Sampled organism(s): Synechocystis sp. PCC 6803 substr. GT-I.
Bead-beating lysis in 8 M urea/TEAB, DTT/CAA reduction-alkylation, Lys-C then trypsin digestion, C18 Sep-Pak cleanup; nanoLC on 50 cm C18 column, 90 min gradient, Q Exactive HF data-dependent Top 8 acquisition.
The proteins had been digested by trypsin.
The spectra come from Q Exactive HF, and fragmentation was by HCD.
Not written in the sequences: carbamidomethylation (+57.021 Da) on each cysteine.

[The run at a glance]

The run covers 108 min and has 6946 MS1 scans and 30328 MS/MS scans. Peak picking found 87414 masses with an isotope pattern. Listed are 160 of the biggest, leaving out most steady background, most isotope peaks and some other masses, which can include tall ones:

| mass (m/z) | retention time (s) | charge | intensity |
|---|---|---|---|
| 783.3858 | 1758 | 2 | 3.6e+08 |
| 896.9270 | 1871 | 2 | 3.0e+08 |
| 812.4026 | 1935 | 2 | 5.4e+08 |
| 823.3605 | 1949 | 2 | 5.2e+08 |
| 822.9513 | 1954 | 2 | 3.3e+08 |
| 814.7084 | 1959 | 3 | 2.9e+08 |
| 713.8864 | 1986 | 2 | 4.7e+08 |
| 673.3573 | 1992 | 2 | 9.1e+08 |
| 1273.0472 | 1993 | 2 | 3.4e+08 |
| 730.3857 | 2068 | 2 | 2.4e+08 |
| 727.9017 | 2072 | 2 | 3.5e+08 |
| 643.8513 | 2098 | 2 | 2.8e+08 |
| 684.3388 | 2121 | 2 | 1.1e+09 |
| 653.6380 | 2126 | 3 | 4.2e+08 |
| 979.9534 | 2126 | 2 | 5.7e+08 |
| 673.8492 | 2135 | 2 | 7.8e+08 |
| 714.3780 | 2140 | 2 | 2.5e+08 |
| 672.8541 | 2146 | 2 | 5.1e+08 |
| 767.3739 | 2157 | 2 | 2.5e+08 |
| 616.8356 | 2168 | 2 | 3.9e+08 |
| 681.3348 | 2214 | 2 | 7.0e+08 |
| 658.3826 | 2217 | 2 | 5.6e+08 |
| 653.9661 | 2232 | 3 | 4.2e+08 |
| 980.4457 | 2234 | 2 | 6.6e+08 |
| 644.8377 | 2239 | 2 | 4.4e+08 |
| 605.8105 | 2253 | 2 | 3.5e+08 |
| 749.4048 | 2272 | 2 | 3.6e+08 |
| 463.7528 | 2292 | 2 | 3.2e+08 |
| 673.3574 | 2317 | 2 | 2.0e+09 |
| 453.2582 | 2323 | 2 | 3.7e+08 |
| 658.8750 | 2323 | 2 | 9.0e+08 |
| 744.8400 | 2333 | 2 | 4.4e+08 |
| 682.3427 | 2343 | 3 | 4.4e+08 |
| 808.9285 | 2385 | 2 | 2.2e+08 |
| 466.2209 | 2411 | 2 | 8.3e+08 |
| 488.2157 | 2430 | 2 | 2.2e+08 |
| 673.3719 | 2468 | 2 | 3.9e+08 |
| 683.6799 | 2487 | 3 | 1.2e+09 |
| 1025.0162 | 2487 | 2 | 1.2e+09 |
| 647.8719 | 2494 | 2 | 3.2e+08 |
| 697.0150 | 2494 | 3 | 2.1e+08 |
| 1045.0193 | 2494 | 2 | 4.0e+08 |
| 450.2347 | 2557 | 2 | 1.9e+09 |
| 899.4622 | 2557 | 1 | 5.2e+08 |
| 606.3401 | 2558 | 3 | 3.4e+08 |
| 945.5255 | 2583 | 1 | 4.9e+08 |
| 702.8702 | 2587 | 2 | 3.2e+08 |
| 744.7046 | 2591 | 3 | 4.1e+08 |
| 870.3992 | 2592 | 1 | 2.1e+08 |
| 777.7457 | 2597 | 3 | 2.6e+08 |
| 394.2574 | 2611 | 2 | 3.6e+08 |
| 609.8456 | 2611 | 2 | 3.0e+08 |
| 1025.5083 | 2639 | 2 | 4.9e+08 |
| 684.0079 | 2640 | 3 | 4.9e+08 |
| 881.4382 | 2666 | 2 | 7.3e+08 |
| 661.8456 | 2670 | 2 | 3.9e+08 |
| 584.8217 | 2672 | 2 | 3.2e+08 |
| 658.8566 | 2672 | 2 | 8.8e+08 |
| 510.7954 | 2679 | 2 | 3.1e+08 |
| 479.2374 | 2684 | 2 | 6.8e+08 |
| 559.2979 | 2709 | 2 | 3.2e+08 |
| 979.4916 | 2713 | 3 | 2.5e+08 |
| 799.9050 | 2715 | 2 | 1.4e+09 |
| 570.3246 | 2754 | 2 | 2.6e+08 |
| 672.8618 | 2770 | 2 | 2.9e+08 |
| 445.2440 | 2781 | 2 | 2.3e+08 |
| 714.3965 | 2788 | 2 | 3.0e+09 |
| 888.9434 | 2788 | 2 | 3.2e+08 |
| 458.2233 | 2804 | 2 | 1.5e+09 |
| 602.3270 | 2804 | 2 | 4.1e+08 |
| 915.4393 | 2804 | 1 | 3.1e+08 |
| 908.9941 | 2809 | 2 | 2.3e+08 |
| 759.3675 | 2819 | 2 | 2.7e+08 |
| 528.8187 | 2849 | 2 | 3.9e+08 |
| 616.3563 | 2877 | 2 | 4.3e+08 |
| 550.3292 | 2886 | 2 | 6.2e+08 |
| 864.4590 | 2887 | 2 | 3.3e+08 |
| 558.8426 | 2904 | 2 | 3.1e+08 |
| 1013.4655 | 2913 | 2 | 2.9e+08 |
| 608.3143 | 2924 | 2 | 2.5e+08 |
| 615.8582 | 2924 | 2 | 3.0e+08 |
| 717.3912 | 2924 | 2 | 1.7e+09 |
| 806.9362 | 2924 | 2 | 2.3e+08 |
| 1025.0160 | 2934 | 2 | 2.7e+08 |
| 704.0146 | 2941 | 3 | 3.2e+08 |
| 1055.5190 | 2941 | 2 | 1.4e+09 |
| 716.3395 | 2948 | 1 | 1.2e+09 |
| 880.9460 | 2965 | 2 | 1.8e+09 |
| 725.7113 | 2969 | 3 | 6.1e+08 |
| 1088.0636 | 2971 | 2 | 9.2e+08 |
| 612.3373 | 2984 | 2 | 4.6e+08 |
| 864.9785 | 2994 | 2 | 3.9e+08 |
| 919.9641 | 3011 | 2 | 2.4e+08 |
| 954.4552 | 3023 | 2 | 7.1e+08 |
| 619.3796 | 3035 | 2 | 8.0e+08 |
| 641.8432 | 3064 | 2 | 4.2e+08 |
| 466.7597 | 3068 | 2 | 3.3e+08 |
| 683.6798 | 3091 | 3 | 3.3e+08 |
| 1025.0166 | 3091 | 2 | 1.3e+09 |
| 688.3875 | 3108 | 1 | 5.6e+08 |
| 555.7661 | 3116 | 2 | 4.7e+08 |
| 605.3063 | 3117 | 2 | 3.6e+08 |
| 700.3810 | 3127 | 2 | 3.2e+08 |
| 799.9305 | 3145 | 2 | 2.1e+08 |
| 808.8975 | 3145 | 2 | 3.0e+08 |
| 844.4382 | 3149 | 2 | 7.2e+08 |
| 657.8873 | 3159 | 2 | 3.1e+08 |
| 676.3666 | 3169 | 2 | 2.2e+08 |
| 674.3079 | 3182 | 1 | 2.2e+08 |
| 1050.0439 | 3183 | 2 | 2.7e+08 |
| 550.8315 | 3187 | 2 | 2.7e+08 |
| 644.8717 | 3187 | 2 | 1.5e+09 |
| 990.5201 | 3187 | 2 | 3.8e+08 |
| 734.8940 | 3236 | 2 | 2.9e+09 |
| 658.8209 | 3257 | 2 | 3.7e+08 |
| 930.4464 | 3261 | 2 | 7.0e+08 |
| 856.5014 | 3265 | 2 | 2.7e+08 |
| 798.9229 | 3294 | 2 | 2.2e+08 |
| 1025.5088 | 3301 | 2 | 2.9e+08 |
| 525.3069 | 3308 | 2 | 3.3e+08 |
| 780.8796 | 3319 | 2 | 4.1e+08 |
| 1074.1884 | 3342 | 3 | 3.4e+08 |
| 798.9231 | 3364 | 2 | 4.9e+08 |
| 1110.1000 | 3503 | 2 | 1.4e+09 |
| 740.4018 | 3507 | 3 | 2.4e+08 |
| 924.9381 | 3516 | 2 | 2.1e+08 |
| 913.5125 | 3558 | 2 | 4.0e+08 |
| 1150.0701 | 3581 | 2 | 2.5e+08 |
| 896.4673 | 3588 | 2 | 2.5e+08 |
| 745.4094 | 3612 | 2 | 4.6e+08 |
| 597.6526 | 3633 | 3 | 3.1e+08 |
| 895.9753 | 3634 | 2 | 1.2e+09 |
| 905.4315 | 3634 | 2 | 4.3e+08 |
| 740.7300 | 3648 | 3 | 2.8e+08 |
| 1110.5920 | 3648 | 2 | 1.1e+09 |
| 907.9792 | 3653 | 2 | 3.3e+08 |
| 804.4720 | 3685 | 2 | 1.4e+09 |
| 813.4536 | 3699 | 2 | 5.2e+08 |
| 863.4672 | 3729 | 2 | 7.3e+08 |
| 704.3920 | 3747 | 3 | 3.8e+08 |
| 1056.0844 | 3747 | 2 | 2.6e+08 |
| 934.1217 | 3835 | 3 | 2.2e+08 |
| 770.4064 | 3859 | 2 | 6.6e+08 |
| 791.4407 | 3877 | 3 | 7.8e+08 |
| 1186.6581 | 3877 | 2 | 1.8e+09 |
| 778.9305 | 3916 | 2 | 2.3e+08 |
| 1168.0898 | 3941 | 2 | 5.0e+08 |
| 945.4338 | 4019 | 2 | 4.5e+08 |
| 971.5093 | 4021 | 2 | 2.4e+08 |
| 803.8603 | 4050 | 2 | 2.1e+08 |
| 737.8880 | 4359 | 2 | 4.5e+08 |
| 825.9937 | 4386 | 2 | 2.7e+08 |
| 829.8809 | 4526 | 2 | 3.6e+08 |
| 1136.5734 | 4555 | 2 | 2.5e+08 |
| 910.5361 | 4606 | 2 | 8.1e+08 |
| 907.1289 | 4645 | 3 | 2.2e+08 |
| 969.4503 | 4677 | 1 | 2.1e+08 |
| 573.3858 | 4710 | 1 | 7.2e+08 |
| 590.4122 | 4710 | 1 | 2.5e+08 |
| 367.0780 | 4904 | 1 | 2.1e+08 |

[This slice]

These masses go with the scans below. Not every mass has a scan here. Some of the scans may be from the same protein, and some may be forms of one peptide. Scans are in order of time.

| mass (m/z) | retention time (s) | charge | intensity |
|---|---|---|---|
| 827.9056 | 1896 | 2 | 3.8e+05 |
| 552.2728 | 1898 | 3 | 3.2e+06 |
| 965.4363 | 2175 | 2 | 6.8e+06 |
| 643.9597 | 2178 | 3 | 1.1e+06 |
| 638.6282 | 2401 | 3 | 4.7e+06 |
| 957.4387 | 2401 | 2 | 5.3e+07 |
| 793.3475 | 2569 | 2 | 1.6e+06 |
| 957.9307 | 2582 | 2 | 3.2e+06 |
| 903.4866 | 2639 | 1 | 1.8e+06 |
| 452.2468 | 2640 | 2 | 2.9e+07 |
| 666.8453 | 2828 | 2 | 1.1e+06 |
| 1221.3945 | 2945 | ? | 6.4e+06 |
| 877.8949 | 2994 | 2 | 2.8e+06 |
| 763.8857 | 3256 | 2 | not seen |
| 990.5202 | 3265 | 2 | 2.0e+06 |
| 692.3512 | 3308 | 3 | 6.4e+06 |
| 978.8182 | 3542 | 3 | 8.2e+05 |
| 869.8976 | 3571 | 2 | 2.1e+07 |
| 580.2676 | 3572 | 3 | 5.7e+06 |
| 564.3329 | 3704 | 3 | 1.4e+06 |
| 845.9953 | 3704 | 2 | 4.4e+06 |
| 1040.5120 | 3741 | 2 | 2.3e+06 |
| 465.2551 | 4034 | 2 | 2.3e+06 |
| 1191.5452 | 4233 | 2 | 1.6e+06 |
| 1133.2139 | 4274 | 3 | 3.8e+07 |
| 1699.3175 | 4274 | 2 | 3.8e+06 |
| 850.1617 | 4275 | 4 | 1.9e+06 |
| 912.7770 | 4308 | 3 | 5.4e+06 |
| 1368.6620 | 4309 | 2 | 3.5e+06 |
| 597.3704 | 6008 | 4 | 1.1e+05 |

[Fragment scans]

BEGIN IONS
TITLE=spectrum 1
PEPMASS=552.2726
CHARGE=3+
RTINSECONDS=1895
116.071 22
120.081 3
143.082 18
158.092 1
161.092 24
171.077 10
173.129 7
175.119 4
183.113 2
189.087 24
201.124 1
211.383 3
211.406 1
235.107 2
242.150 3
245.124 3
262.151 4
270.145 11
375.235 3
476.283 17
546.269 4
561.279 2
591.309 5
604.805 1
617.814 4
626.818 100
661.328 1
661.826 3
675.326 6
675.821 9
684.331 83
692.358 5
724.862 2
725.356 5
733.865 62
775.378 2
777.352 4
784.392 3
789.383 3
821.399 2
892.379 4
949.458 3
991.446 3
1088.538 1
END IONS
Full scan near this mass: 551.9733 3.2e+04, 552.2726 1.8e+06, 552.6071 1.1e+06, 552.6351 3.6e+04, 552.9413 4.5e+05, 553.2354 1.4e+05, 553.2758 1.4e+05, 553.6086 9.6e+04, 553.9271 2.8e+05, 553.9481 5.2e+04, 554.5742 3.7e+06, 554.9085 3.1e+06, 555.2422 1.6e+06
What each peak is:
y(1)+ 175.119
y(2)+ 262.151
y(3)+ 375.235
y(4)+ 476.283
y(5)+ 591.309
y(6)+ 692.358
y(7)+ 821.399
y(8)+ 949.458
y(10)++ 626.818
y(11)++ 684.331
y(12)++ 733.865
y(13)++ 784.392
b(2)+ 189.087
y(1)-NH3+ 158.092
y(2)-NH3+ 245.124
y(6)-NH3+ 675.326
y(9)-NH3+ 1088.538
y(10)-H2O++ 617.814
y(11)-NH3++ 675.821
y(12)-H2O++ 724.862
y(12)-NH3++ 725.356
y(13)-H2O++ 775.378
b(2)-H2O+ 171.077
b(3)-H2O+ 270.145
a(2)+ 161.092
precursor-H2O+++ 546.269
internal TV-CO 173.129
internal TV-H2O 183.113
internal TV 201.124
internal FRQE 561.279
immonium F 120.081
Ranked matches:
1. STVN(deam)FRQETDTISR [99%]
Protein: Slr1855 protein (slr1855, P73606)

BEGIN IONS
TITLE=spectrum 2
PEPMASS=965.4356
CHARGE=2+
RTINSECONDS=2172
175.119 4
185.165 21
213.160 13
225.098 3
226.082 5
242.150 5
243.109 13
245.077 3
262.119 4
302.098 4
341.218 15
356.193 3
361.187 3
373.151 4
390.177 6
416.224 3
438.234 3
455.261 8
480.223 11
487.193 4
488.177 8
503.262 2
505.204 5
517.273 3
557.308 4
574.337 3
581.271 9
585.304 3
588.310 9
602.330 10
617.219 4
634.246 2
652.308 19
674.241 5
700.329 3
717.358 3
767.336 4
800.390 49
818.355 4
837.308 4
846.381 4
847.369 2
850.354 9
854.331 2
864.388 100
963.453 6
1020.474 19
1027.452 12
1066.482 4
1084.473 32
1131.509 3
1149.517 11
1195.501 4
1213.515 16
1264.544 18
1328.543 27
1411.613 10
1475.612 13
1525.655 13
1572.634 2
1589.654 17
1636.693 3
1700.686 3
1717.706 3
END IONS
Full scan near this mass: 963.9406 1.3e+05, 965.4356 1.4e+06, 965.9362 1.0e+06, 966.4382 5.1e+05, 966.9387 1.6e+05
What each peak is:
y(1)+ 175.119
y(4)+ 480.223
y(5)+ 581.271
y(6)+ 652.308
y(7)+ 767.336
y(8)+ 864.388
y(9)+ 1027.452
y(10)+ 1084.473
y(11)+ 1213.515
y(12)+ 1328.543
y(13)+ 1475.612
y(14)+ 1589.654
y(15)+ 1717.706
b(2)+ 213.160
b(3)+ 341.218
b(4)+ 455.261
b(5)+ 602.330
b(6)+ 717.358
b(9)+ 1066.482
y(4)-CH4SO+ 416.224
y(5)-CH4SO+ 517.273
y(6)-CH4SO+ 588.310
y(8)-CH4SO+ 800.390
y(8)-H2O+ 846.381
y(8)-NH3+ 847.369
y(9)-CH4SO+ 963.453
y(10)-CH4SO+ 1020.474
y(11)-CH4SO+ 1149.517
y(11)-H2O+ 1195.501
y(12)-CH4SO+ 1264.544
y(13)-CH4SO+ 1411.613
y(14)-CH4SO+ 1525.655
y(14)-NH3+ 1572.634
y(15)-NH3+ 1700.686
y(15)-H2O++ 850.354
b(4)-NH3+ 438.234
b(5)-NH3+ 585.304
b(6)-NH3+ 700.329
a(2)+ 185.165
a(5)+ 574.337
internal IQ 242.150
internal QN 243.109
internal DE 245.077
internal NF 262.119
internal DEG 302.098
internal IQN 356.193
internal QNF 390.177
internal IQNF 503.262
internal QNFD 505.204
Ranked matches:
1. VIQNFDEGYPDATGTM(ox)R [99%]
Protein: Slr1855 protein (slr1855, P73606)

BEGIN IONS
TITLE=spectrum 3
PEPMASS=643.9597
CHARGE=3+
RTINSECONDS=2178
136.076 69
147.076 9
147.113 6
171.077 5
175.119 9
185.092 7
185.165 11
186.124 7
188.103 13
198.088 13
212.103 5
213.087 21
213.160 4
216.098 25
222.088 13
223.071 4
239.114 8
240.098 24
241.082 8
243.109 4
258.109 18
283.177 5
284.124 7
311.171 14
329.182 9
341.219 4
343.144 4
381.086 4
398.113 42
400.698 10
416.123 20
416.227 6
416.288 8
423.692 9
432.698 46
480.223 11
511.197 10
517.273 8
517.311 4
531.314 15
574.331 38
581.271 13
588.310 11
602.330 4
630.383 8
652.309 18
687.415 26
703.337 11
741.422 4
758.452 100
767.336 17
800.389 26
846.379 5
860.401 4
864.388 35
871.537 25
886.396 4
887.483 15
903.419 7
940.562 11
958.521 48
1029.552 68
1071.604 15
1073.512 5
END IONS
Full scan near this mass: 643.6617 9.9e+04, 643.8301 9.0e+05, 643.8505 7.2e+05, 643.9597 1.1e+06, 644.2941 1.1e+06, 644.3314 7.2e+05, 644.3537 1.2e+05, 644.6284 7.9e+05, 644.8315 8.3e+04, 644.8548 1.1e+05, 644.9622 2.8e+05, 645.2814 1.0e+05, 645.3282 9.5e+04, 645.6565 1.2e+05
The same neutral mass as scan 2, in a different charge state and at about the same time. The peaks in common include that scan's b(3)+, b(5)+, y(1)+, y(4)+, y(5)+, y(6)+, y(7)+ and y(8)+.
What each peak is:
y(1)+ 175.119
y(3)++ 212.103
y(4)+ 480.223
y(5)+ 581.271
y(6)+ 652.309
y(7)+ 767.336
y(8)+ 864.388
y(8)++ 432.698
b(2)+ 213.160
b(3)+ 341.219
b(5)+ 602.330
b(8)+ 903.419
y(4)-CH4SO+ 416.227
y(5)-CH4SO+ 517.273
y(6)-CH4SO+ 588.310
y(7)-CH4SO+ 703.337
y(8)-CH4SO+ 800.389
y(8)-H2O+ 846.379
y(8)-CH4SO++ 400.698
y(8)-H2O++ 423.692
b(8)-NH3+ 886.396
a(2)+ 185.165
a(5)+ 574.331
internal PDA 284.124
immonium Y 136.076
Ranked matches:
1. VIQNFDEGYPDATGTM(ox)R [99%]
Protein: Slr1855 protein (slr1855, P73606)

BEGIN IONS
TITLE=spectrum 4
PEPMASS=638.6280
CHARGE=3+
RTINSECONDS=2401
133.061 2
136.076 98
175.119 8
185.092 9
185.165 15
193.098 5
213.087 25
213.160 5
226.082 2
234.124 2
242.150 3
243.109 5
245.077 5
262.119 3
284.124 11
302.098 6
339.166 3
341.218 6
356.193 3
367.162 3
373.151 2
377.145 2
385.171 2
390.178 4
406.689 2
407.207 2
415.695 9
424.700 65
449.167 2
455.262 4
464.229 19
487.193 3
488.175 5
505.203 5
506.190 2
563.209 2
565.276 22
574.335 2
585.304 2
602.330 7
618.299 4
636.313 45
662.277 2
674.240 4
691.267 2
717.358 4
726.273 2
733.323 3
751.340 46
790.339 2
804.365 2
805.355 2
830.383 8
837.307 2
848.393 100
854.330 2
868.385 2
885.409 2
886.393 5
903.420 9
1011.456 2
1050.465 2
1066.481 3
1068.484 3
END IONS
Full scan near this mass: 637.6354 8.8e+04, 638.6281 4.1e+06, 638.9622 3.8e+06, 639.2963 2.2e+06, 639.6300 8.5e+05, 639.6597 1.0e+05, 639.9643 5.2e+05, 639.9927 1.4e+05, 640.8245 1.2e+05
Compared with scan 2, the neutral mass is about 15.99 Da lighter. The peaks in common include that scan's b(2)+, b(3)+, b(4)+, b(5)+, b(6)+, b(9)+ and y(1)+. Shifted by that mass: that scan's y(4)+ to 464.229, y(5)+ to 565.276, y(6)+ to 636.313, y(7)+ to 751.340, y(8)+ to 848.393.
What each peak is:
y(1)+ 175.119
y(3)+ 407.207
y(4)+ 464.229
y(5)+ 565.276
y(6)+ 636.313
y(7)+ 751.340
y(8)+ 848.393
y(8)++ 424.700
y(9)+ 1011.456
y(10)+ 1068.484
b(2)+ 213.160
b(3)+ 341.218
b(4)+ 455.262
b(5)+ 602.330
b(6)+ 717.358
b(8)+ 903.420
b(9)+ 1066.481
y(3)-NH3+ 390.178
y(6)-H2O+ 618.299
y(7)-H2O+ 733.323
y(8)-H2O+ 830.383
y(8)-H2O++ 415.695
y(10)-H2O+ 1050.465
b(5)-NH3+ 585.304
b(8)-H2O+ 885.409
b(8)-NH3+ 886.393
a(2)+ 185.165
a(5)+ 574.335
internal PD-CO 185.092
internal PD 213.087
internal NF-CO 234.124
internal IQ 242.150
internal QN 243.109
internal DE 245.077
internal NF 262.119
internal PDA 284.124
internal DEG 302.098
internal IQN 356.193
internal NFD 377.145
internal PDAT 385.171
internal FDEG 449.167
internal QNFD 505.203
internal NFDE 506.190
immonium Y 136.076
Ranked matches:
1. VIQNFDEGYPDATGTMR [99%]
Protein: Slr1855 protein (slr1855, P73606)

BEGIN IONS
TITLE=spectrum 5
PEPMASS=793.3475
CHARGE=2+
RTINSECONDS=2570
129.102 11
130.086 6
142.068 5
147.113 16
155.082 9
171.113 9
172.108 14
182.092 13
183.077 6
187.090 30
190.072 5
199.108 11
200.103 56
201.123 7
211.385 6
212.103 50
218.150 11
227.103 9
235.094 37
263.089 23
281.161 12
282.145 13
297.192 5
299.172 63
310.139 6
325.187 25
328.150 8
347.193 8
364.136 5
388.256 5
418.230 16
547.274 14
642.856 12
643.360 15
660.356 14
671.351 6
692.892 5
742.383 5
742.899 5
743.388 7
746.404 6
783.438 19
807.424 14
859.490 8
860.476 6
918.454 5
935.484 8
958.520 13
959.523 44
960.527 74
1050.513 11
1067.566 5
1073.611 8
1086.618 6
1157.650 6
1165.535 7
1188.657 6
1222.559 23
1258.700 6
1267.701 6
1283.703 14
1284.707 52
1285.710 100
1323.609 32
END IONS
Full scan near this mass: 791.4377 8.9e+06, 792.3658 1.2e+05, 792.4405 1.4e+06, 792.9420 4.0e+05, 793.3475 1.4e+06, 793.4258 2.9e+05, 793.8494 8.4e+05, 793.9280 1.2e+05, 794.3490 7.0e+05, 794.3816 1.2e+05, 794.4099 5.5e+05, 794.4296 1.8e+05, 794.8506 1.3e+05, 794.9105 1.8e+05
What each peak is:
y(1)+ 147.113
y(3)+ 347.193
y(4)+ 418.230
y(5)+ 547.274
y(6)+ 660.356
y(7)+ 807.424
y(8)+ 935.484
y(9)+ 1050.513
y(10)+ 1165.535
y(11)+ 1222.559
y(12)+ 1323.609
b(2)+ 263.089
b(3)+ 364.136
y(1)-H2O+ 129.102
y(1)-NH3+ 130.086
y(8)-NH3+ 918.454
a(2)+ 235.094
Ranked matches:
1. MMTGDDQFLEAAEK [98%]
Protein: Slr1855 protein (slr1855, P73606)

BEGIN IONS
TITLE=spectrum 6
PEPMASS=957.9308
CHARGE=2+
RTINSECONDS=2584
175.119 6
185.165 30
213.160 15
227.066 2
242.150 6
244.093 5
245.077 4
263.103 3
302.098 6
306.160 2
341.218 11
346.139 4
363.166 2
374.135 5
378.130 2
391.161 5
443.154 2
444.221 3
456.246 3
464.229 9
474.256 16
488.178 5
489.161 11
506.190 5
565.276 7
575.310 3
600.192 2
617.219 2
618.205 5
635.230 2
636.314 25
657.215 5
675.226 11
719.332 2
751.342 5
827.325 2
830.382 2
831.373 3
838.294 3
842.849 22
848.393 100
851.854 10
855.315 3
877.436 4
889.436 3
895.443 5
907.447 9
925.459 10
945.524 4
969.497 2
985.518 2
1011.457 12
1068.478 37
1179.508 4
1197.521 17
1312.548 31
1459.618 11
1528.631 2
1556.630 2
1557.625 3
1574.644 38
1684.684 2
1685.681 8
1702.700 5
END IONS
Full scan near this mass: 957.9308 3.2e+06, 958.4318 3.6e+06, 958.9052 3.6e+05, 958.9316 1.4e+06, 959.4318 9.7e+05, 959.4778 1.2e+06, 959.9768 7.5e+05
Against scan 4, this peptide measures about 0.98 Da heavier. Shared peaks include that scan's y(1)+, y(4)+, y(5)+, y(6)+, y(7)+, y(8)+, y(9)+ and y(10)+. Shifted by that mass: scan 4's b(4)+ to 456.246.
What each peak is:
y(1)+ 175.119
y(2)+ 306.160
y(4)+ 464.229
y(5)+ 565.276
y(6)+ 636.314
y(7)+ 751.342
y(8)+ 848.393
y(9)+ 1011.457
y(10)+ 1068.478
y(11)+ 1197.521
y(12)+ 1312.548
y(13)+ 1459.618
y(14)+ 1574.644
y(15)+ 1702.700
y(15)++ 851.854
b(2)+ 213.160
b(3)+ 341.218
b(4)+ 456.246
y(8)-H2O+ 830.382
y(8)-NH3+ 831.373
y(11)-H2O+ 1179.508
y(14)-H2O+ 1556.630
y(14)-NH3+ 1557.625
y(15)-H2O+ 1684.684
y(15)-NH3+ 1685.681
y(15)-H2O++ 842.849
a(2)+ 185.165
internal DE-H2O 227.066
internal IQ 242.150
internal QN(deam) 244.093
internal DE 245.077
internal N(deam)F 263.103
internal DEG 302.098
internal N(deam)FD 378.130
internal QN(deam)F 391.161
internal QN(deam)FD 506.190
Ranked matches:
1. VIQN(deam)FDEGYPDATGTMR [99%]
Protein: Slr1855 protein (slr1855, P73606)

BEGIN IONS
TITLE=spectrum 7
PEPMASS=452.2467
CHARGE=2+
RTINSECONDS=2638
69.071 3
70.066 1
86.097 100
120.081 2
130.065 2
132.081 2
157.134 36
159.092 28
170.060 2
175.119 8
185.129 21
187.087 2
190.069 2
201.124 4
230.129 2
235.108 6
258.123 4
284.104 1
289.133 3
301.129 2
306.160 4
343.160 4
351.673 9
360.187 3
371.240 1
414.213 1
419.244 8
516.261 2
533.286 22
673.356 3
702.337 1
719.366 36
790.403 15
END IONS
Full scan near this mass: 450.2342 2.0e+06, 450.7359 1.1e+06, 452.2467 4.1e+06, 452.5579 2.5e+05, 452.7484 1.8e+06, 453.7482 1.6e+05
What each peak is:
y(1)+ 175.119
y(2)+ 306.160
y(3)+ 419.244
y(4)+ 533.286
y(5)+ 719.366
y(5)++ 360.187
y(6)+ 790.403
b(2)+ 185.129
y(2)-NH3+ 289.133
y(4)-NH3+ 516.261
y(5)-NH3+ 702.337
y(5)-NH3++ 351.673
a(2)+ 157.134
internal AW-CO 230.129
internal AW 258.123
internal WN 301.129
internal WNL 414.213
immonium L/I 86.097
immonium W 159.092
Ranked matches:
1. IAWNLMR [99%]
Protein: Slr1855 protein (slr1855, P73606)

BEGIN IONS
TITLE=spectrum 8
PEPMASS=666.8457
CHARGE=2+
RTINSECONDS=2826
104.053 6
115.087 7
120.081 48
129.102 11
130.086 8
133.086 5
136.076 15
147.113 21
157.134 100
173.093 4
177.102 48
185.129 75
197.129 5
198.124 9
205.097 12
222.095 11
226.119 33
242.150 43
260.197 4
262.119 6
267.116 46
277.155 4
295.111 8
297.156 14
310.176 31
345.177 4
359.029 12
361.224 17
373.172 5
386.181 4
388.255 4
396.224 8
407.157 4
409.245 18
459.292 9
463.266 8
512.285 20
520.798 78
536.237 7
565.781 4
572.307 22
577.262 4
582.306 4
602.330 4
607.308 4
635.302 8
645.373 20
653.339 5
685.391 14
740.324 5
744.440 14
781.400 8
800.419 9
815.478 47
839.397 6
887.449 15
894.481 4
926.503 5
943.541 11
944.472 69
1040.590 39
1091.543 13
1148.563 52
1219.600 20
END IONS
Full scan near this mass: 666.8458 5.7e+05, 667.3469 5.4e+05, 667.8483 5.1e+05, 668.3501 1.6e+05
What each peak is:
y(1)+ 147.113
y(2)+ 310.176
y(3)+ 409.245
y(4)+ 572.307
y(5)+ 685.391
y(6)+ 800.419
y(7)+ 887.449
y(8)+ 944.472
y(9)+ 1091.543
y(10)+ 1148.563
y(11)+ 1219.600
b(2)+ 185.129
b(3)+ 242.150
y(1)-H2O+ 129.102
y(1)-NH3+ 130.086
y(10)-H2O++ 565.781
a(2)+ 157.134
internal GF-CO 177.102
internal GF 205.097
internal GFG 262.119
internal IY 277.155
internal GSDI 373.172
internal FGSD 407.157
immonium F 120.081
immonium Y 136.076
Ranked matches:
1. LAGFGSDIYVYK [99%]
Protein: Slr0664 protein (slr0664, P74581)

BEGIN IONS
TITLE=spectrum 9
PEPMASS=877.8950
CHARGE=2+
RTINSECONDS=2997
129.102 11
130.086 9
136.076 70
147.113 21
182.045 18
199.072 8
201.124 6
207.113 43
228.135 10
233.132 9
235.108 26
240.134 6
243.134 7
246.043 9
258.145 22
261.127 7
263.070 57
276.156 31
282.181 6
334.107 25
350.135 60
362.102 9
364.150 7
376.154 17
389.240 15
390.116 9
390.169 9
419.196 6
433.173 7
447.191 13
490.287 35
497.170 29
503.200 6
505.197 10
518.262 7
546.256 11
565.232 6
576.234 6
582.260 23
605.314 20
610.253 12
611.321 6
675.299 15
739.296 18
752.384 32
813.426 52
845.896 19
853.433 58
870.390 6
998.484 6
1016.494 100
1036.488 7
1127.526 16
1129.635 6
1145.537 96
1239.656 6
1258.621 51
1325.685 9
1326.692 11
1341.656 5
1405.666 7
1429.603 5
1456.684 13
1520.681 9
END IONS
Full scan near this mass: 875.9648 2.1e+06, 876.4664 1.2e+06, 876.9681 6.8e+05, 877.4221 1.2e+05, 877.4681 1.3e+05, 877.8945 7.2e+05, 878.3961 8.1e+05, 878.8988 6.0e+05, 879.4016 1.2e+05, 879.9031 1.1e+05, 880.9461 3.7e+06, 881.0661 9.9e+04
What each peak is:
y(1)+ 147.113
y(2)+ 276.156
y(3)+ 389.240
y(4)+ 490.287
y(5)+ 605.314
y(6)+ 752.384
y(7)+ 853.433
y(8)+ 1016.494
y(9)+ 1145.537
y(10)+ 1258.621
y(11)+ 1405.666
y(12)+ 1520.681
b(2)+ 235.108
b(3)+ 350.135
b(4)+ 497.170
b(5)+ 610.253
b(6)+ 739.296
y(1)-H2O+ 129.102
y(1)-NH3+ 130.086
y(2)-H2O+ 258.145
y(8)-H2O+ 998.484
y(9)-H2O+ 1127.526
y(11)-CH4SO+ 1341.656
y(12)-CH4SO+ 1456.684
b(4)-CH4SO+ 433.173
b(5)-CH4SO+ 546.256
b(6)-CH4SO+ 675.299
a(2)+ 207.113
a(5)+ 582.260
precursor-CH4SO++ 845.896
internal M(ox)L-CO 233.132
internal LE 243.134
internal M(ox)L 261.127
internal DM(ox) 263.070
internal ADM(ox) 334.107
internal TFD 364.150
internal DM(ox)L 376.154
internal M(ox)LE 390.169
internal ADM(ox)L 447.191
internal DM(ox)LE 505.197
immonium Y 136.076
Ranked matches:
1. YADM(ox)LEYTFDTIEK [99%]
Protein: Slr1855 protein (slr1855, P73606)

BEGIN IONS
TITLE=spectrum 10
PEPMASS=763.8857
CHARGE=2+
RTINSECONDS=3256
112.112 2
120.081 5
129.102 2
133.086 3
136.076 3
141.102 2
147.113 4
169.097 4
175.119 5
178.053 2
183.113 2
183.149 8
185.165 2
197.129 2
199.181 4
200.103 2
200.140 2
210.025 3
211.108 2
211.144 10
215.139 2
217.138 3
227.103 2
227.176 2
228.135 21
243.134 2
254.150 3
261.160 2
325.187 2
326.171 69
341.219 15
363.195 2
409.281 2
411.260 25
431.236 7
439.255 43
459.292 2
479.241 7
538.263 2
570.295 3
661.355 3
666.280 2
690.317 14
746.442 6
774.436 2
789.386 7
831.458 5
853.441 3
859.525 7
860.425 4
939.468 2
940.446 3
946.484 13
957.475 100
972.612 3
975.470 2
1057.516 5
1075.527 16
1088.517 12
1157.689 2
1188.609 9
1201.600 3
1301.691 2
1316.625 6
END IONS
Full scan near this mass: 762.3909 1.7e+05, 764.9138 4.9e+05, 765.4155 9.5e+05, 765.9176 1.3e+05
What each peak is:
y(1)+ 175.119
y(3)+ 431.236
y(6)+ 690.317
y(7)+ 789.386
y(8)+ 860.425
y(9)+ 957.475
y(9)++ 479.241
y(10)+ 1088.517
y(11)+ 1201.600
y(12)+ 1316.625
b(2)+ 211.144
b(3)+ 326.171
b(4)+ 439.255
b(5)+ 570.295
y(9)-H2O+ 939.468
y(9)-NH3+ 940.446
a(1)+ 112.112
a(2)+ 183.149
a(4)+ 411.260
internal PA-CO 141.102
internal PA 169.097
internal AVG 228.135
internal PAVG 325.187
Ranked matches:
1. (+26)-IADLMPAVGSDQQR [90%]
Protein: Slr1855 protein (slr1855, P73606)

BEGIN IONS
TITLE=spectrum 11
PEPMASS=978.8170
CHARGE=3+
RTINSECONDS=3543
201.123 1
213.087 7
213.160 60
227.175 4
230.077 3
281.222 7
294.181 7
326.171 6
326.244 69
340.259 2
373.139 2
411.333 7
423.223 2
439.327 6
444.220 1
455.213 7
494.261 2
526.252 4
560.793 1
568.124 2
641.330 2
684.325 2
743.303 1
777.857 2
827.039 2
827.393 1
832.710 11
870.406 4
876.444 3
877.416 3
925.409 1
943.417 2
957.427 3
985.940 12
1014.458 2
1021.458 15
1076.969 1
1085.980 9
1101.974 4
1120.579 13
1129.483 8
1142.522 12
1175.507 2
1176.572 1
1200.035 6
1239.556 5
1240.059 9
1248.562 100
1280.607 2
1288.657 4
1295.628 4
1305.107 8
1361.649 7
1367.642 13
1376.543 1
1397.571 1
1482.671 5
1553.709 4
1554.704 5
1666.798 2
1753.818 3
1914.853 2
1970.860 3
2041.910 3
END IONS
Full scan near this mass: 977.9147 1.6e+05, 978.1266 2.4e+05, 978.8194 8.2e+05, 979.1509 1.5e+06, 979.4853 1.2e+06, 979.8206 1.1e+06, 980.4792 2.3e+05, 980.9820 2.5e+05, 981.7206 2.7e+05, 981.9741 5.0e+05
What each peak is:
y(2)+ 294.181
y(3)+ 423.223
y(4)+ 494.261
y(5)+ 641.330
y(9)+ 1120.579
y(9)++ 560.793
y(10)+ 1280.607
y(11)+ 1367.642
y(11)++ 684.325
y(12)+ 1482.671
y(13)+ 1553.709
y(14)+ 1666.798
y(15)+ 1753.818
y(15)++ 877.416
y(16)++ 957.427
y(17)+ 1970.860
y(17)++ 985.940
y(18)+ 2041.910
y(18)++ 1021.458
y(19)++ 1085.980
y(20)++ 1142.522
y(21)++ 1200.035
y(22)++ 1248.562
y(23)++ 1305.107
y(23)+++ 870.406
y(24)++ 1361.649
b(2)+ 213.160
b(3)+ 326.244
b(4)+ 439.327
y(19)-H2O++ 1076.969
y(22)-H2O++ 1239.556
y(22)-NH3++ 1240.059
a(4)+ 411.333
internal SL 201.123
internal PD 213.087
internal LL 227.175
internal LPD 326.171
internal PDLE 455.213
internal PDLEA 526.252
y(13)+ M+1 1554.704
Ranked matches:
1. LVLLPDLEAGCSLADSCPPREFAEFK [99%]
Protein: Quinolinate synthase (nadA, P74578)

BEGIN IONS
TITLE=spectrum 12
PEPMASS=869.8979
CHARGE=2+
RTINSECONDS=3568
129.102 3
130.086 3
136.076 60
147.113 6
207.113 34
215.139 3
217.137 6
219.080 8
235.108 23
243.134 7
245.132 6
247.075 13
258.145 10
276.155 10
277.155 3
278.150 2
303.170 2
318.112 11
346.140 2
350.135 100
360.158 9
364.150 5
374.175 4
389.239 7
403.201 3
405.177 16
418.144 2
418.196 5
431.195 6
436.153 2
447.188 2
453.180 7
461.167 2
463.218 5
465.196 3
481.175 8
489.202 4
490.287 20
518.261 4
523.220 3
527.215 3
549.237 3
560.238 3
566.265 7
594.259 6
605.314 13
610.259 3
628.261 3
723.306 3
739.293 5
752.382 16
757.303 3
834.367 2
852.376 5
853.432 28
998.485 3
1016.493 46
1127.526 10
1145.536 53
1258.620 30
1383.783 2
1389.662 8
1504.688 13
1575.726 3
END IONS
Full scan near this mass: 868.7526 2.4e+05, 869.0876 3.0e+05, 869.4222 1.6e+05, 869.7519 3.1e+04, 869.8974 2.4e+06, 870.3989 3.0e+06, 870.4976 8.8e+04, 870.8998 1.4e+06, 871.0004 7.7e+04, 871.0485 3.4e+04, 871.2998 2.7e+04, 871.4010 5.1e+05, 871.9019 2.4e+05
Relative to scan 9, the neutral mass is about 15.99 Da lighter. Recurring here: scan 9's y(3)+, y(4)+, y(5)+, y(6)+, y(7)+, y(8)+, y(9)+ and y(10)+. Moved by the same mass: that scan's b(4)+ to 481.175, b(5)+ to 594.259, b(6)+ to 723.306, y(11)+ to 1389.662, y(12)+ to 1504.688.
What each peak is:
y(1)+ 147.113
y(2)+ 276.155
y(3)+ 389.239
y(4)+ 490.287
y(5)+ 605.314
y(6)+ 752.382
y(7)+ 853.432
y(8)+ 1016.493
y(9)+ 1145.536
y(10)+ 1258.620
y(11)+ 1389.662
y(12)+ 1504.688
y(13)+ 1575.726
b(2)+ 235.108
b(3)+ 350.135
b(4)+ 481.175
b(5)+ 594.259
b(6)+ 723.306
y(1)-H2O+ 129.102
y(1)-NH3+ 130.086
y(2)-H2O+ 258.145
y(8)-H2O+ 998.485
y(9)-H2O+ 1127.526
a(2)+ 207.113
a(4)+ 453.180
a(5)+ 566.265
internal TI 215.139
internal ML-CO 217.137
internal DM-CO 219.080
internal LE 243.134
internal ML 245.132
internal DM 247.075
internal ADM 318.112
internal TFD-H2O 346.140
internal DML 360.158
internal TFD 364.150
internal MLE 374.175
internal ADML 431.195
internal TFDT 465.196
internal DMLE 489.202
internal YTFD 527.215
immonium Y 136.076
Ranked matches:
1. YADMLEYTFDTIEK [99%]
Protein: Slr1855 protein (slr1855, P73606)

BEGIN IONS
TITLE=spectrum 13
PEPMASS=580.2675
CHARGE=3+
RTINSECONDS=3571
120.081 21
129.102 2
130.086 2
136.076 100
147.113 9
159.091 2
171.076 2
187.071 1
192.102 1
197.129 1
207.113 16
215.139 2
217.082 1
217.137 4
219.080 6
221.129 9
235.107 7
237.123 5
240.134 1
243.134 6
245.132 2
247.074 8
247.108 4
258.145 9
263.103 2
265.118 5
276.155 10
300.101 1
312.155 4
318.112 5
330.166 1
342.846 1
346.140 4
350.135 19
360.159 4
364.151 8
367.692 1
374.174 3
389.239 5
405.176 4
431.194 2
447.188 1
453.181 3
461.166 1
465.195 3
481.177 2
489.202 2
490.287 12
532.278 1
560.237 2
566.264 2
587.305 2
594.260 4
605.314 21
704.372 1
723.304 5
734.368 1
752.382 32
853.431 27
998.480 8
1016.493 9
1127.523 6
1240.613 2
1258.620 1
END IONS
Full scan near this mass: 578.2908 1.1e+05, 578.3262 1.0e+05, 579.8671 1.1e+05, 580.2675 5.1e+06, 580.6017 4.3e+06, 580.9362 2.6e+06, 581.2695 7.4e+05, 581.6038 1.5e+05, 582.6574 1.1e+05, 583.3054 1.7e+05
Same neutral mass as scan 12, at another charge and at about the same time. Shared peaks include scan 12's y(2)+, y(3)+, y(4)+, y(5)+, y(6)+, y(7)+, y(8)+ and y(10)+.
What each peak is:
y(1)+ 147.113
y(2)+ 276.155
y(3)+ 389.239
y(4)+ 490.287
y(5)+ 605.314
y(6)+ 752.382
y(7)+ 853.431
y(8)+ 1016.493
y(10)+ 1258.620
b(2)+ 235.107
b(3)+ 350.135
b(4)+ 481.177
b(5)+ 594.260
b(6)+ 723.304
y(1)-H2O+ 129.102
y(1)-NH3+ 130.086
y(2)-H2O+ 258.145
y(5)-H2O+ 587.305
y(6)-H2O+ 734.368
y(6)-H2O++ 367.692
y(8)-H2O+ 998.480
y(9)-H2O+ 1127.523
y(10)-H2O+ 1240.613
a(2)+ 207.113
a(4)+ 453.181
a(5)+ 566.264
internal AD 187.071
internal TI-H2O 197.129
internal TI 215.139
internal DT 217.082
internal ML-CO 217.137
internal DM-CO 219.080
internal YT-CO 237.123
internal LE 243.134
internal ML 245.132
internal DM 247.074
internal YT-H2O 247.108
internal FD 263.103
internal YT 265.118
internal DTI-H2O 312.155
internal ADM 318.112
internal DTI 330.166
internal TFD-H2O 346.140
internal DML 360.159
internal TFD 364.151
internal MLE 374.174
internal ADML 431.194
internal TFDT 465.195
internal DMLE 489.202
immonium F 120.081
immonium Y 136.076
Ranked matches:
1. YADMLEYTFDTIEK [99%]
Protein: Slr1855 protein (slr1855, P73606)

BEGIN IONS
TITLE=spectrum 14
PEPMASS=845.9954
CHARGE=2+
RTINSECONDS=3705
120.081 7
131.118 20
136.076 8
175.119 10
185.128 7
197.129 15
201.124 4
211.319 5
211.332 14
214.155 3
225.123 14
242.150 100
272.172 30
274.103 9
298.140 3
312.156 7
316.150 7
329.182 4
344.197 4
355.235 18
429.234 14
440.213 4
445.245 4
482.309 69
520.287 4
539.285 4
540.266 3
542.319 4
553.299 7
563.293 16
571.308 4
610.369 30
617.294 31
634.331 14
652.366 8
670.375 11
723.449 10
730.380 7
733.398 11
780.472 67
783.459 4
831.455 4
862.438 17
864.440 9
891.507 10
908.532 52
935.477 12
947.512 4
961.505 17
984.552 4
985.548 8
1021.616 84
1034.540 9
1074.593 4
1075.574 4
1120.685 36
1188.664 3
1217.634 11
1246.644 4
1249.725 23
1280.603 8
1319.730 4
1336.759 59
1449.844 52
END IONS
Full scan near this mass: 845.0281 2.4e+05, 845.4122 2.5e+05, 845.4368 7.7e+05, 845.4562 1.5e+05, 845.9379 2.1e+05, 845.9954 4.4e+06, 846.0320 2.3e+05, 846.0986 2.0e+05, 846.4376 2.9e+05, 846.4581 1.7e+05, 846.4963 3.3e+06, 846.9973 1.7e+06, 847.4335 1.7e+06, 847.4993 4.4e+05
What each peak is:
y(1)+ 175.119
y(2)+ 272.172
y(4)+ 482.309
y(5)+ 610.369
y(6)+ 723.449
y(7)+ 780.472
y(8)+ 908.532
y(9)+ 1021.616
y(10)+ 1120.685
y(11)+ 1249.725
y(12)+ 1336.759
y(13)+ 1449.844
b(2)+ 242.150
b(3)+ 355.235
b(5)+ 571.308
b(6)+ 670.375
b(7)+ 783.459
y(8)-NH3+ 891.507
y(12)-NH3+ 1319.730
b(2)-NH3+ 225.123
b(5)-H2O+ 553.299
b(6)-H2O+ 652.366
a(2)+ 214.155
internal LS 201.124
internal SEV-H2O 298.140
internal SEV 316.150
internal QLS 329.182
internal LSEV 429.234
Ranked matches:
1. LQLSEVLQGLQPLPR [99%]
Protein: Slr0211 protein (slr0211, Q55784)

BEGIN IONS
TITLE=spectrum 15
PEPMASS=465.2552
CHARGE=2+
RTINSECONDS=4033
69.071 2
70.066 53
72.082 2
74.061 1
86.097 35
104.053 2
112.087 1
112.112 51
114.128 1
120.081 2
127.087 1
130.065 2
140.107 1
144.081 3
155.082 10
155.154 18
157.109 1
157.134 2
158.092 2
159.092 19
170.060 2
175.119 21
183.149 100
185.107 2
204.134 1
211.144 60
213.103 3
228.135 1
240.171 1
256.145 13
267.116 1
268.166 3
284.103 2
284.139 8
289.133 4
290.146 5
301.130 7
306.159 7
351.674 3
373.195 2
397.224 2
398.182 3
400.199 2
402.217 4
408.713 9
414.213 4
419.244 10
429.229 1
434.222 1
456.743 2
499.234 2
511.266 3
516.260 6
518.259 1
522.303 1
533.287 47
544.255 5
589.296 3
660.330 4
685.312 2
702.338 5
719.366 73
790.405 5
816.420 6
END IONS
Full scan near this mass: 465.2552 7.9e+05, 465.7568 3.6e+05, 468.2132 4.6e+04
Relative to scan 7, this peptide measures about 26.02 Da heavier. Recurring here: that scan's y(1)+, y(2)+, y(3)+, y(4)+, y(5)+ and y(6)+. Shifted by that mass: that scan's b(2)+ to 211.144.
What each peak is:
y(1)+ 175.119
y(2)+ 306.159
y(3)+ 419.244
y(4)+ 533.287
y(5)+ 719.366
y(6)+ 790.405
b(1)+ 140.107
b(2)+ 211.144
b(3)+ 397.224
b(4)+ 511.266
y(1)-H2O+ 157.109
y(1)-NH3+ 158.092
y(2)-NH3+ 289.133
y(3)-NH3+ 402.217
y(4)-NH3+ 516.260
y(5)-NH3+ 702.338
y(5)-NH3++ 351.674
a(1)+ 112.112
a(2)+ 183.149
precursor-NH3++ 456.743
internal NL 228.135
internal WN 301.130
internal WNL 414.213
immonium L/I 86.097
immonium M 104.053
immonium R-NH3 112.087
immonium W 159.092
Ranked matches:
1. (+26)-IAWNLMR [85%]
Protein: Slr1855 protein (slr1855, P73606)

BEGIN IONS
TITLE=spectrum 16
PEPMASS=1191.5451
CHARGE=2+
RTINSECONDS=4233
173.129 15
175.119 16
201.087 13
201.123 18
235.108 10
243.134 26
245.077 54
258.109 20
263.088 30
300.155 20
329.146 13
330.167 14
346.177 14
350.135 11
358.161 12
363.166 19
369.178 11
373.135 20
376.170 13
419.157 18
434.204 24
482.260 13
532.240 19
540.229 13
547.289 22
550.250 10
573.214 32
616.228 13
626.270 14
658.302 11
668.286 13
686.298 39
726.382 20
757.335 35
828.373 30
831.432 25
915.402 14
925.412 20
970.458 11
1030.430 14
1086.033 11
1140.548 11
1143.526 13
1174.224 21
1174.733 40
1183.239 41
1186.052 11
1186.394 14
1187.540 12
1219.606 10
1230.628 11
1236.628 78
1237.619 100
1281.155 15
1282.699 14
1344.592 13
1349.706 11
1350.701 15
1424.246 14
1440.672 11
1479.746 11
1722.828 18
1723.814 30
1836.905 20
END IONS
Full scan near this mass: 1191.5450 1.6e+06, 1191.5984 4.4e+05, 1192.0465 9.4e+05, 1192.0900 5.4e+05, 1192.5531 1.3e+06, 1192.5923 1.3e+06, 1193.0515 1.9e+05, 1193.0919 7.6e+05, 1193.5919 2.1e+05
What each peak is:
y(2)+ 263.088
y(3)+ 376.170
y(5)+ 626.270
y(8)+ 925.412
b(2)+ 201.087
b(3)+ 329.146
b(5)+ 573.214
b(6)+ 686.298
b(7)+ 757.335
b(8)+ 828.373
b(9)+ 915.402
b(10)+ 1030.430
b(11)+ 1143.526
b(13)+ 1344.592
y(2)-H2O+ 245.077
y(3)-H2O+ 358.161
b(6)-H2O+ 668.286
a(6)+ 658.302
internal DIA 300.155
internal SIE 330.167
internal GEY 350.135
internal QED 373.135
Ranked matches:
1. AEQEDIAASDINSILGEYSIED [99%]
Protein: Slr0664 protein (slr0664, P74581)

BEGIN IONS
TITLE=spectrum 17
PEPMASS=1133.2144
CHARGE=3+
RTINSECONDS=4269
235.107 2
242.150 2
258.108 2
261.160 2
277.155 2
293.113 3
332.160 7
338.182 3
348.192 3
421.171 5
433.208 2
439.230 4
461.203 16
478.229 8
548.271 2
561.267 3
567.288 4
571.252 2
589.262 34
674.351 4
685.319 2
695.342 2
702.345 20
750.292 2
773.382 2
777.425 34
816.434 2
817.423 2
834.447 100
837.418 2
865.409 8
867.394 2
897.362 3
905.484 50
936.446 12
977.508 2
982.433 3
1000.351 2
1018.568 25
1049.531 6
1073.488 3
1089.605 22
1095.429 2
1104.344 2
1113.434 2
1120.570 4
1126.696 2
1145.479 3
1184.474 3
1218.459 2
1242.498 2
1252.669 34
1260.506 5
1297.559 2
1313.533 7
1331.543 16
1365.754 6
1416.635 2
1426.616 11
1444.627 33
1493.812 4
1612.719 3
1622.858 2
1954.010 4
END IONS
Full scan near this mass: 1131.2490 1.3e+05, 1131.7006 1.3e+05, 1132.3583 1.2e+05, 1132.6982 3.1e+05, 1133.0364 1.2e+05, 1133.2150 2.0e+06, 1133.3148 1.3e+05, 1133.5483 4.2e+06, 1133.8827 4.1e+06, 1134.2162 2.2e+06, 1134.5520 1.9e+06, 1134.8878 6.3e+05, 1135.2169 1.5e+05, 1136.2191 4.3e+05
What each peak is:
y(2)+ 338.182
y(3)+ 439.230
y(4)+ 567.288
y(6)+ 777.425
y(7)+ 834.447
y(8)+ 905.484
y(9)+ 1018.568
y(10)+ 1089.605
y(11)+ 1252.669
y(12)+ 1365.754
y(13)+ 1493.812
y(14)+ 1622.858
y(17)+ 1954.010
y(17)++ 977.508
b(2)+ 261.160
b(5)+ 548.271
b(6)+ 695.342
b(8)+ 867.394
b(10)+ 1145.479
b(11)+ 1260.506
b(12)+ 1331.543
b(13)+ 1444.627
b(15)+ 1612.719
y(7)-H2O+ 816.434
y(7)-NH3+ 817.423
b(11)-H2O+ 1242.498
b(12)-H2O+ 1313.533
b(13)-H2O+ 1426.616
a(13)+ 1416.635
internal AY 235.107
internal QI 242.150
internal EQ 258.108
internal IY 277.155
internal YE 293.113
internal PAY 332.160
internal IYA 348.192
internal YEQ 421.171
internal PAYE 461.203
internal PAYEQ 589.262
internal PAYEQI 702.345
Ranked matches:
1. IFASEFGDDYDAIPAYEQIYALAGPIQTYR [99%]
Protein: Slr1855 protein (slr1855, P73606)

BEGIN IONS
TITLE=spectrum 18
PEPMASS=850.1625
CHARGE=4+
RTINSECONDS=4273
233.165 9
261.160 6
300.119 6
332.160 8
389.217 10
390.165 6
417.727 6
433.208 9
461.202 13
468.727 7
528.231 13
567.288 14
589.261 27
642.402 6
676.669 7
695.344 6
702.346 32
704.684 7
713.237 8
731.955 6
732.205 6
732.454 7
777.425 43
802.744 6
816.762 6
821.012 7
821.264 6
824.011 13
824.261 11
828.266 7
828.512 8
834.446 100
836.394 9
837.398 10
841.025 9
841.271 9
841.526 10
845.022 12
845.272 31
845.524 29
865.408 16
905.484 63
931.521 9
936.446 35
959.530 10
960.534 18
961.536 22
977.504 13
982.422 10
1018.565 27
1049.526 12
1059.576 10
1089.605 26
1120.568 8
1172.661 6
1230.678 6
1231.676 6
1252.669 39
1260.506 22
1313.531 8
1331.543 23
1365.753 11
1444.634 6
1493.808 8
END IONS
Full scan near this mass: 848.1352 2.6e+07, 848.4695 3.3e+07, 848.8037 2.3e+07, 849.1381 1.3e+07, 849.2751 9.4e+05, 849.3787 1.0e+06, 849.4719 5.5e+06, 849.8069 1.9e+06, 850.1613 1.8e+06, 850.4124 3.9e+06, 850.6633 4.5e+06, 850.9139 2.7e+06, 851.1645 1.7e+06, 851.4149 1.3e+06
Same neutral mass as scan 17, at another charge and at about the same time. Recurring here: that scan's y(7)+, y(8)+, y(9)+, y(10)+, y(11)+, y(12)+, y(13)+ and y(17)++.
What each peak is:
y(4)+ 567.288
y(6)+ 777.425
y(6)++ 389.217
y(7)+ 834.446
y(7)++ 417.727
y(8)+ 905.484
y(9)+ 1018.565
y(10)+ 1089.605
y(11)+ 1252.669
y(12)+ 1365.753
y(13)+ 1493.808
y(17)++ 977.504
b(2)+ 261.160
b(6)+ 695.344
b(9)+ 982.422
b(11)+ 1260.506
b(12)+ 1331.543
b(13)+ 1444.634
b(12)-H2O+ 1313.531
a(2)+ 233.165
internal PAY 332.160
internal PAYE 461.202
internal PAYEQ 589.261
internal PAYEQI 702.346
Ranked matches:
1. IFASEFGDDYDAIPAYEQIYALAGPIQTYR [99%]
Protein: Slr1855 protein (slr1855, P73606)

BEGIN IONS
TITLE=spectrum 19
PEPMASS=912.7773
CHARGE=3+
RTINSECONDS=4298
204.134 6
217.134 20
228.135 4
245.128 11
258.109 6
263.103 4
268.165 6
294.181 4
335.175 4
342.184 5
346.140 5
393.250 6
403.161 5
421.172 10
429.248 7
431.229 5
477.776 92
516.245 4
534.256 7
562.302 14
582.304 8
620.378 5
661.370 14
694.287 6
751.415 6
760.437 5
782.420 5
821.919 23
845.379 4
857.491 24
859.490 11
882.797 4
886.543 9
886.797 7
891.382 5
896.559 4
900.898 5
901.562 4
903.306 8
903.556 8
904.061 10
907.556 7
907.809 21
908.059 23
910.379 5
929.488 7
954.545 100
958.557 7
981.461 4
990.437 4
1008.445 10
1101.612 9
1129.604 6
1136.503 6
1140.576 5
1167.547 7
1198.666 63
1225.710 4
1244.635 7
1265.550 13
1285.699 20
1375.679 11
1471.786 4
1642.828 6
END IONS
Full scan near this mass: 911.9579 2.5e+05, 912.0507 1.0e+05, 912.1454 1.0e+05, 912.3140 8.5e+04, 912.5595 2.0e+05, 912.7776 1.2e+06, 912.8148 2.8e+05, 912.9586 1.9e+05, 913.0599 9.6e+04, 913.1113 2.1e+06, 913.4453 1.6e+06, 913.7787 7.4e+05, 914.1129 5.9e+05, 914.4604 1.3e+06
What each peak is:
y(2)+ 204.134
y(3)+ 335.175
y(6)+ 562.302
y(7)+ 661.370
y(8)+ 760.437
y(9)+ 857.491
y(9)++ 429.248
y(10)+ 954.545
y(10)++ 477.776
y(11)+ 1101.612
y(12)+ 1198.666
y(13)+ 1285.699
y(14)+ 1471.786
b(4)+ 421.172
b(5)+ 534.256
b(6)+ 694.287
b(10)+ 1008.445
b(11)+ 1136.503
b(12)+ 1265.550
y(4)-NH3+ 431.229
b(4)-H2O+ 403.161
b(5)-H2O+ 516.245
b(10)-H2O+ 990.437
internal PF-CO 217.134
internal VQ 228.135
internal PF 245.128
internal QE 258.109
internal FD 263.103
internal PPV 294.181
internal PFP 342.184
internal PPVV 393.250
Ranked matches:
1. SAFDLCSGAVQEWSPFPPVVGGLMGK [99%]
Protein: Ferredoxin component (slr1205, P73355)

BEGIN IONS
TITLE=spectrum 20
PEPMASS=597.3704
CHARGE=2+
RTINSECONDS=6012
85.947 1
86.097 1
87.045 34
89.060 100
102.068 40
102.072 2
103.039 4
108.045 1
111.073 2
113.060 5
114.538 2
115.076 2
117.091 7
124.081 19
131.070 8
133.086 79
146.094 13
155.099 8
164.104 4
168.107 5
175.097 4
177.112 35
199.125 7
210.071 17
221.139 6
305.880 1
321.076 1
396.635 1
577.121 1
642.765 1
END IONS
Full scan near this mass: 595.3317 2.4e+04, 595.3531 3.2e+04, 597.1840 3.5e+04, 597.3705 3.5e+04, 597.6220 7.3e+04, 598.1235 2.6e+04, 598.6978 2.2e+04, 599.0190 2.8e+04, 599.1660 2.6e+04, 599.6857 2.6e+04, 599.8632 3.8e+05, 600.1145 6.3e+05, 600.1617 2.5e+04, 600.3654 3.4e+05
What each peak is: none made
Ranked matches: not identified

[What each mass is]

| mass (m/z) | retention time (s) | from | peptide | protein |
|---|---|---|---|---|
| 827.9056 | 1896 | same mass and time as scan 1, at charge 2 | STVN(deam)FRQETDTISR | Slr1855 protein (P73606) |
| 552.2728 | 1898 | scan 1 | STVN(deam)FRQETDTISR | Slr1855 protein (P73606) |
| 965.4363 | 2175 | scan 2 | VIQNFDEGYPDATGTM(ox)R | Slr1855 protein (P73606) |
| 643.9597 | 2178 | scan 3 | VIQNFDEGYPDATGTM(ox)R | Slr1855 protein (P73606) |
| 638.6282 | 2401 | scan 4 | VIQNFDEGYPDATGTMR | Slr1855 protein (P73606) |
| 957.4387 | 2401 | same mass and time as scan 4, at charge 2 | VIQNFDEGYPDATGTMR | Slr1855 protein (P73606) |
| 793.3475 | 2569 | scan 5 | MMTGDDQFLEAAEK | Slr1855 protein (P73606) |
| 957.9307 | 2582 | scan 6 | VIQN(deam)FDEGYPDATGTMR | Slr1855 protein (P73606) |
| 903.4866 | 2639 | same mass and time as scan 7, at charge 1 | IAWNLMR | Slr1855 protein (P73606) |
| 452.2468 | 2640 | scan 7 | IAWNLMR | Slr1855 protein (P73606) |
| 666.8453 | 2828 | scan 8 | LAGFGSDIYVYK | Slr0664 protein (P74581) |
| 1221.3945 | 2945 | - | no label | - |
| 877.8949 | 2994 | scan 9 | YADM(ox)LEYTFDTIEK | Slr1855 protein (P73606) |
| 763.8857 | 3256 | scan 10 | (+26)-IADLMPAVGSDQQR | Slr1855 protein (P73606) |
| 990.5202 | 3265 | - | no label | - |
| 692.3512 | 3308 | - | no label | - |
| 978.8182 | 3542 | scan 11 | LVLLPDLEAGCSLADSCPPREFAEFK | nadA |
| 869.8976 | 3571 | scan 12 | YADMLEYTFDTIEK | Slr1855 protein (P73606) |
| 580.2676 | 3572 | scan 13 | YADMLEYTFDTIEK | Slr1855 protein (P73606) |
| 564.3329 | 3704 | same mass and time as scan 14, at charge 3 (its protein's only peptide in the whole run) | LQLSEVLQGLQPLPR | Slr0211 protein (Q55784) (rests on one peptide) |
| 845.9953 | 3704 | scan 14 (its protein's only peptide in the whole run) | LQLSEVLQGLQPLPR | Slr0211 protein (Q55784) (rests on one peptide) |
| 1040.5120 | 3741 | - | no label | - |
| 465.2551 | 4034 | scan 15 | (+26)-IAWNLMR | Slr1855 protein (P73606) |
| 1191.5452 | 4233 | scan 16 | AEQEDIAASDINSILGEYSIED | Slr0664 protein (P74581) |
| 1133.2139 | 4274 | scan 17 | IFASEFGDDYDAIPAYEQIYALAGPIQTYR | Slr1855 protein (P73606) |
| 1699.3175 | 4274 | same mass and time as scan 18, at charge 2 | IFASEFGDDYDAIPAYEQIYALAGPIQTYR | Slr1855 protein (P73606) |
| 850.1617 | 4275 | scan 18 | IFASEFGDDYDAIPAYEQIYALAGPIQTYR | Slr1855 protein (P73606) |
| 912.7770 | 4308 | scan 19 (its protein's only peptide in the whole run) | SAFDLCSGAVQEWSPFPPVVGGLMGK | Ferredoxin component (P73355) (rests on one peptide) |
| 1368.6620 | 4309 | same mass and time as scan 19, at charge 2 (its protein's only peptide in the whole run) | SAFDLCSGAVQEWSPFPPVVGGLMGK | Ferredoxin component (P73355) (rests on one peptide) |
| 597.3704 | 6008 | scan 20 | no label | - |

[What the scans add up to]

- Scans 1, 2, 3, 4, 5, 6, 7, 9, 10, 12, 13, 15, 17 and 18: 7 peptides of Slr1855 protein (slr1855, P73606). These scans cover residues 49-65, 147-160, 170-183, 218-247, 326-339, 379-385 and 402-415 of its 607 residues.
- Scans 8 and 16: 2 peptides of Slr0664 protein (slr0664, P74581). These scans cover residues 51-62 and 99-120 of its 120 residues.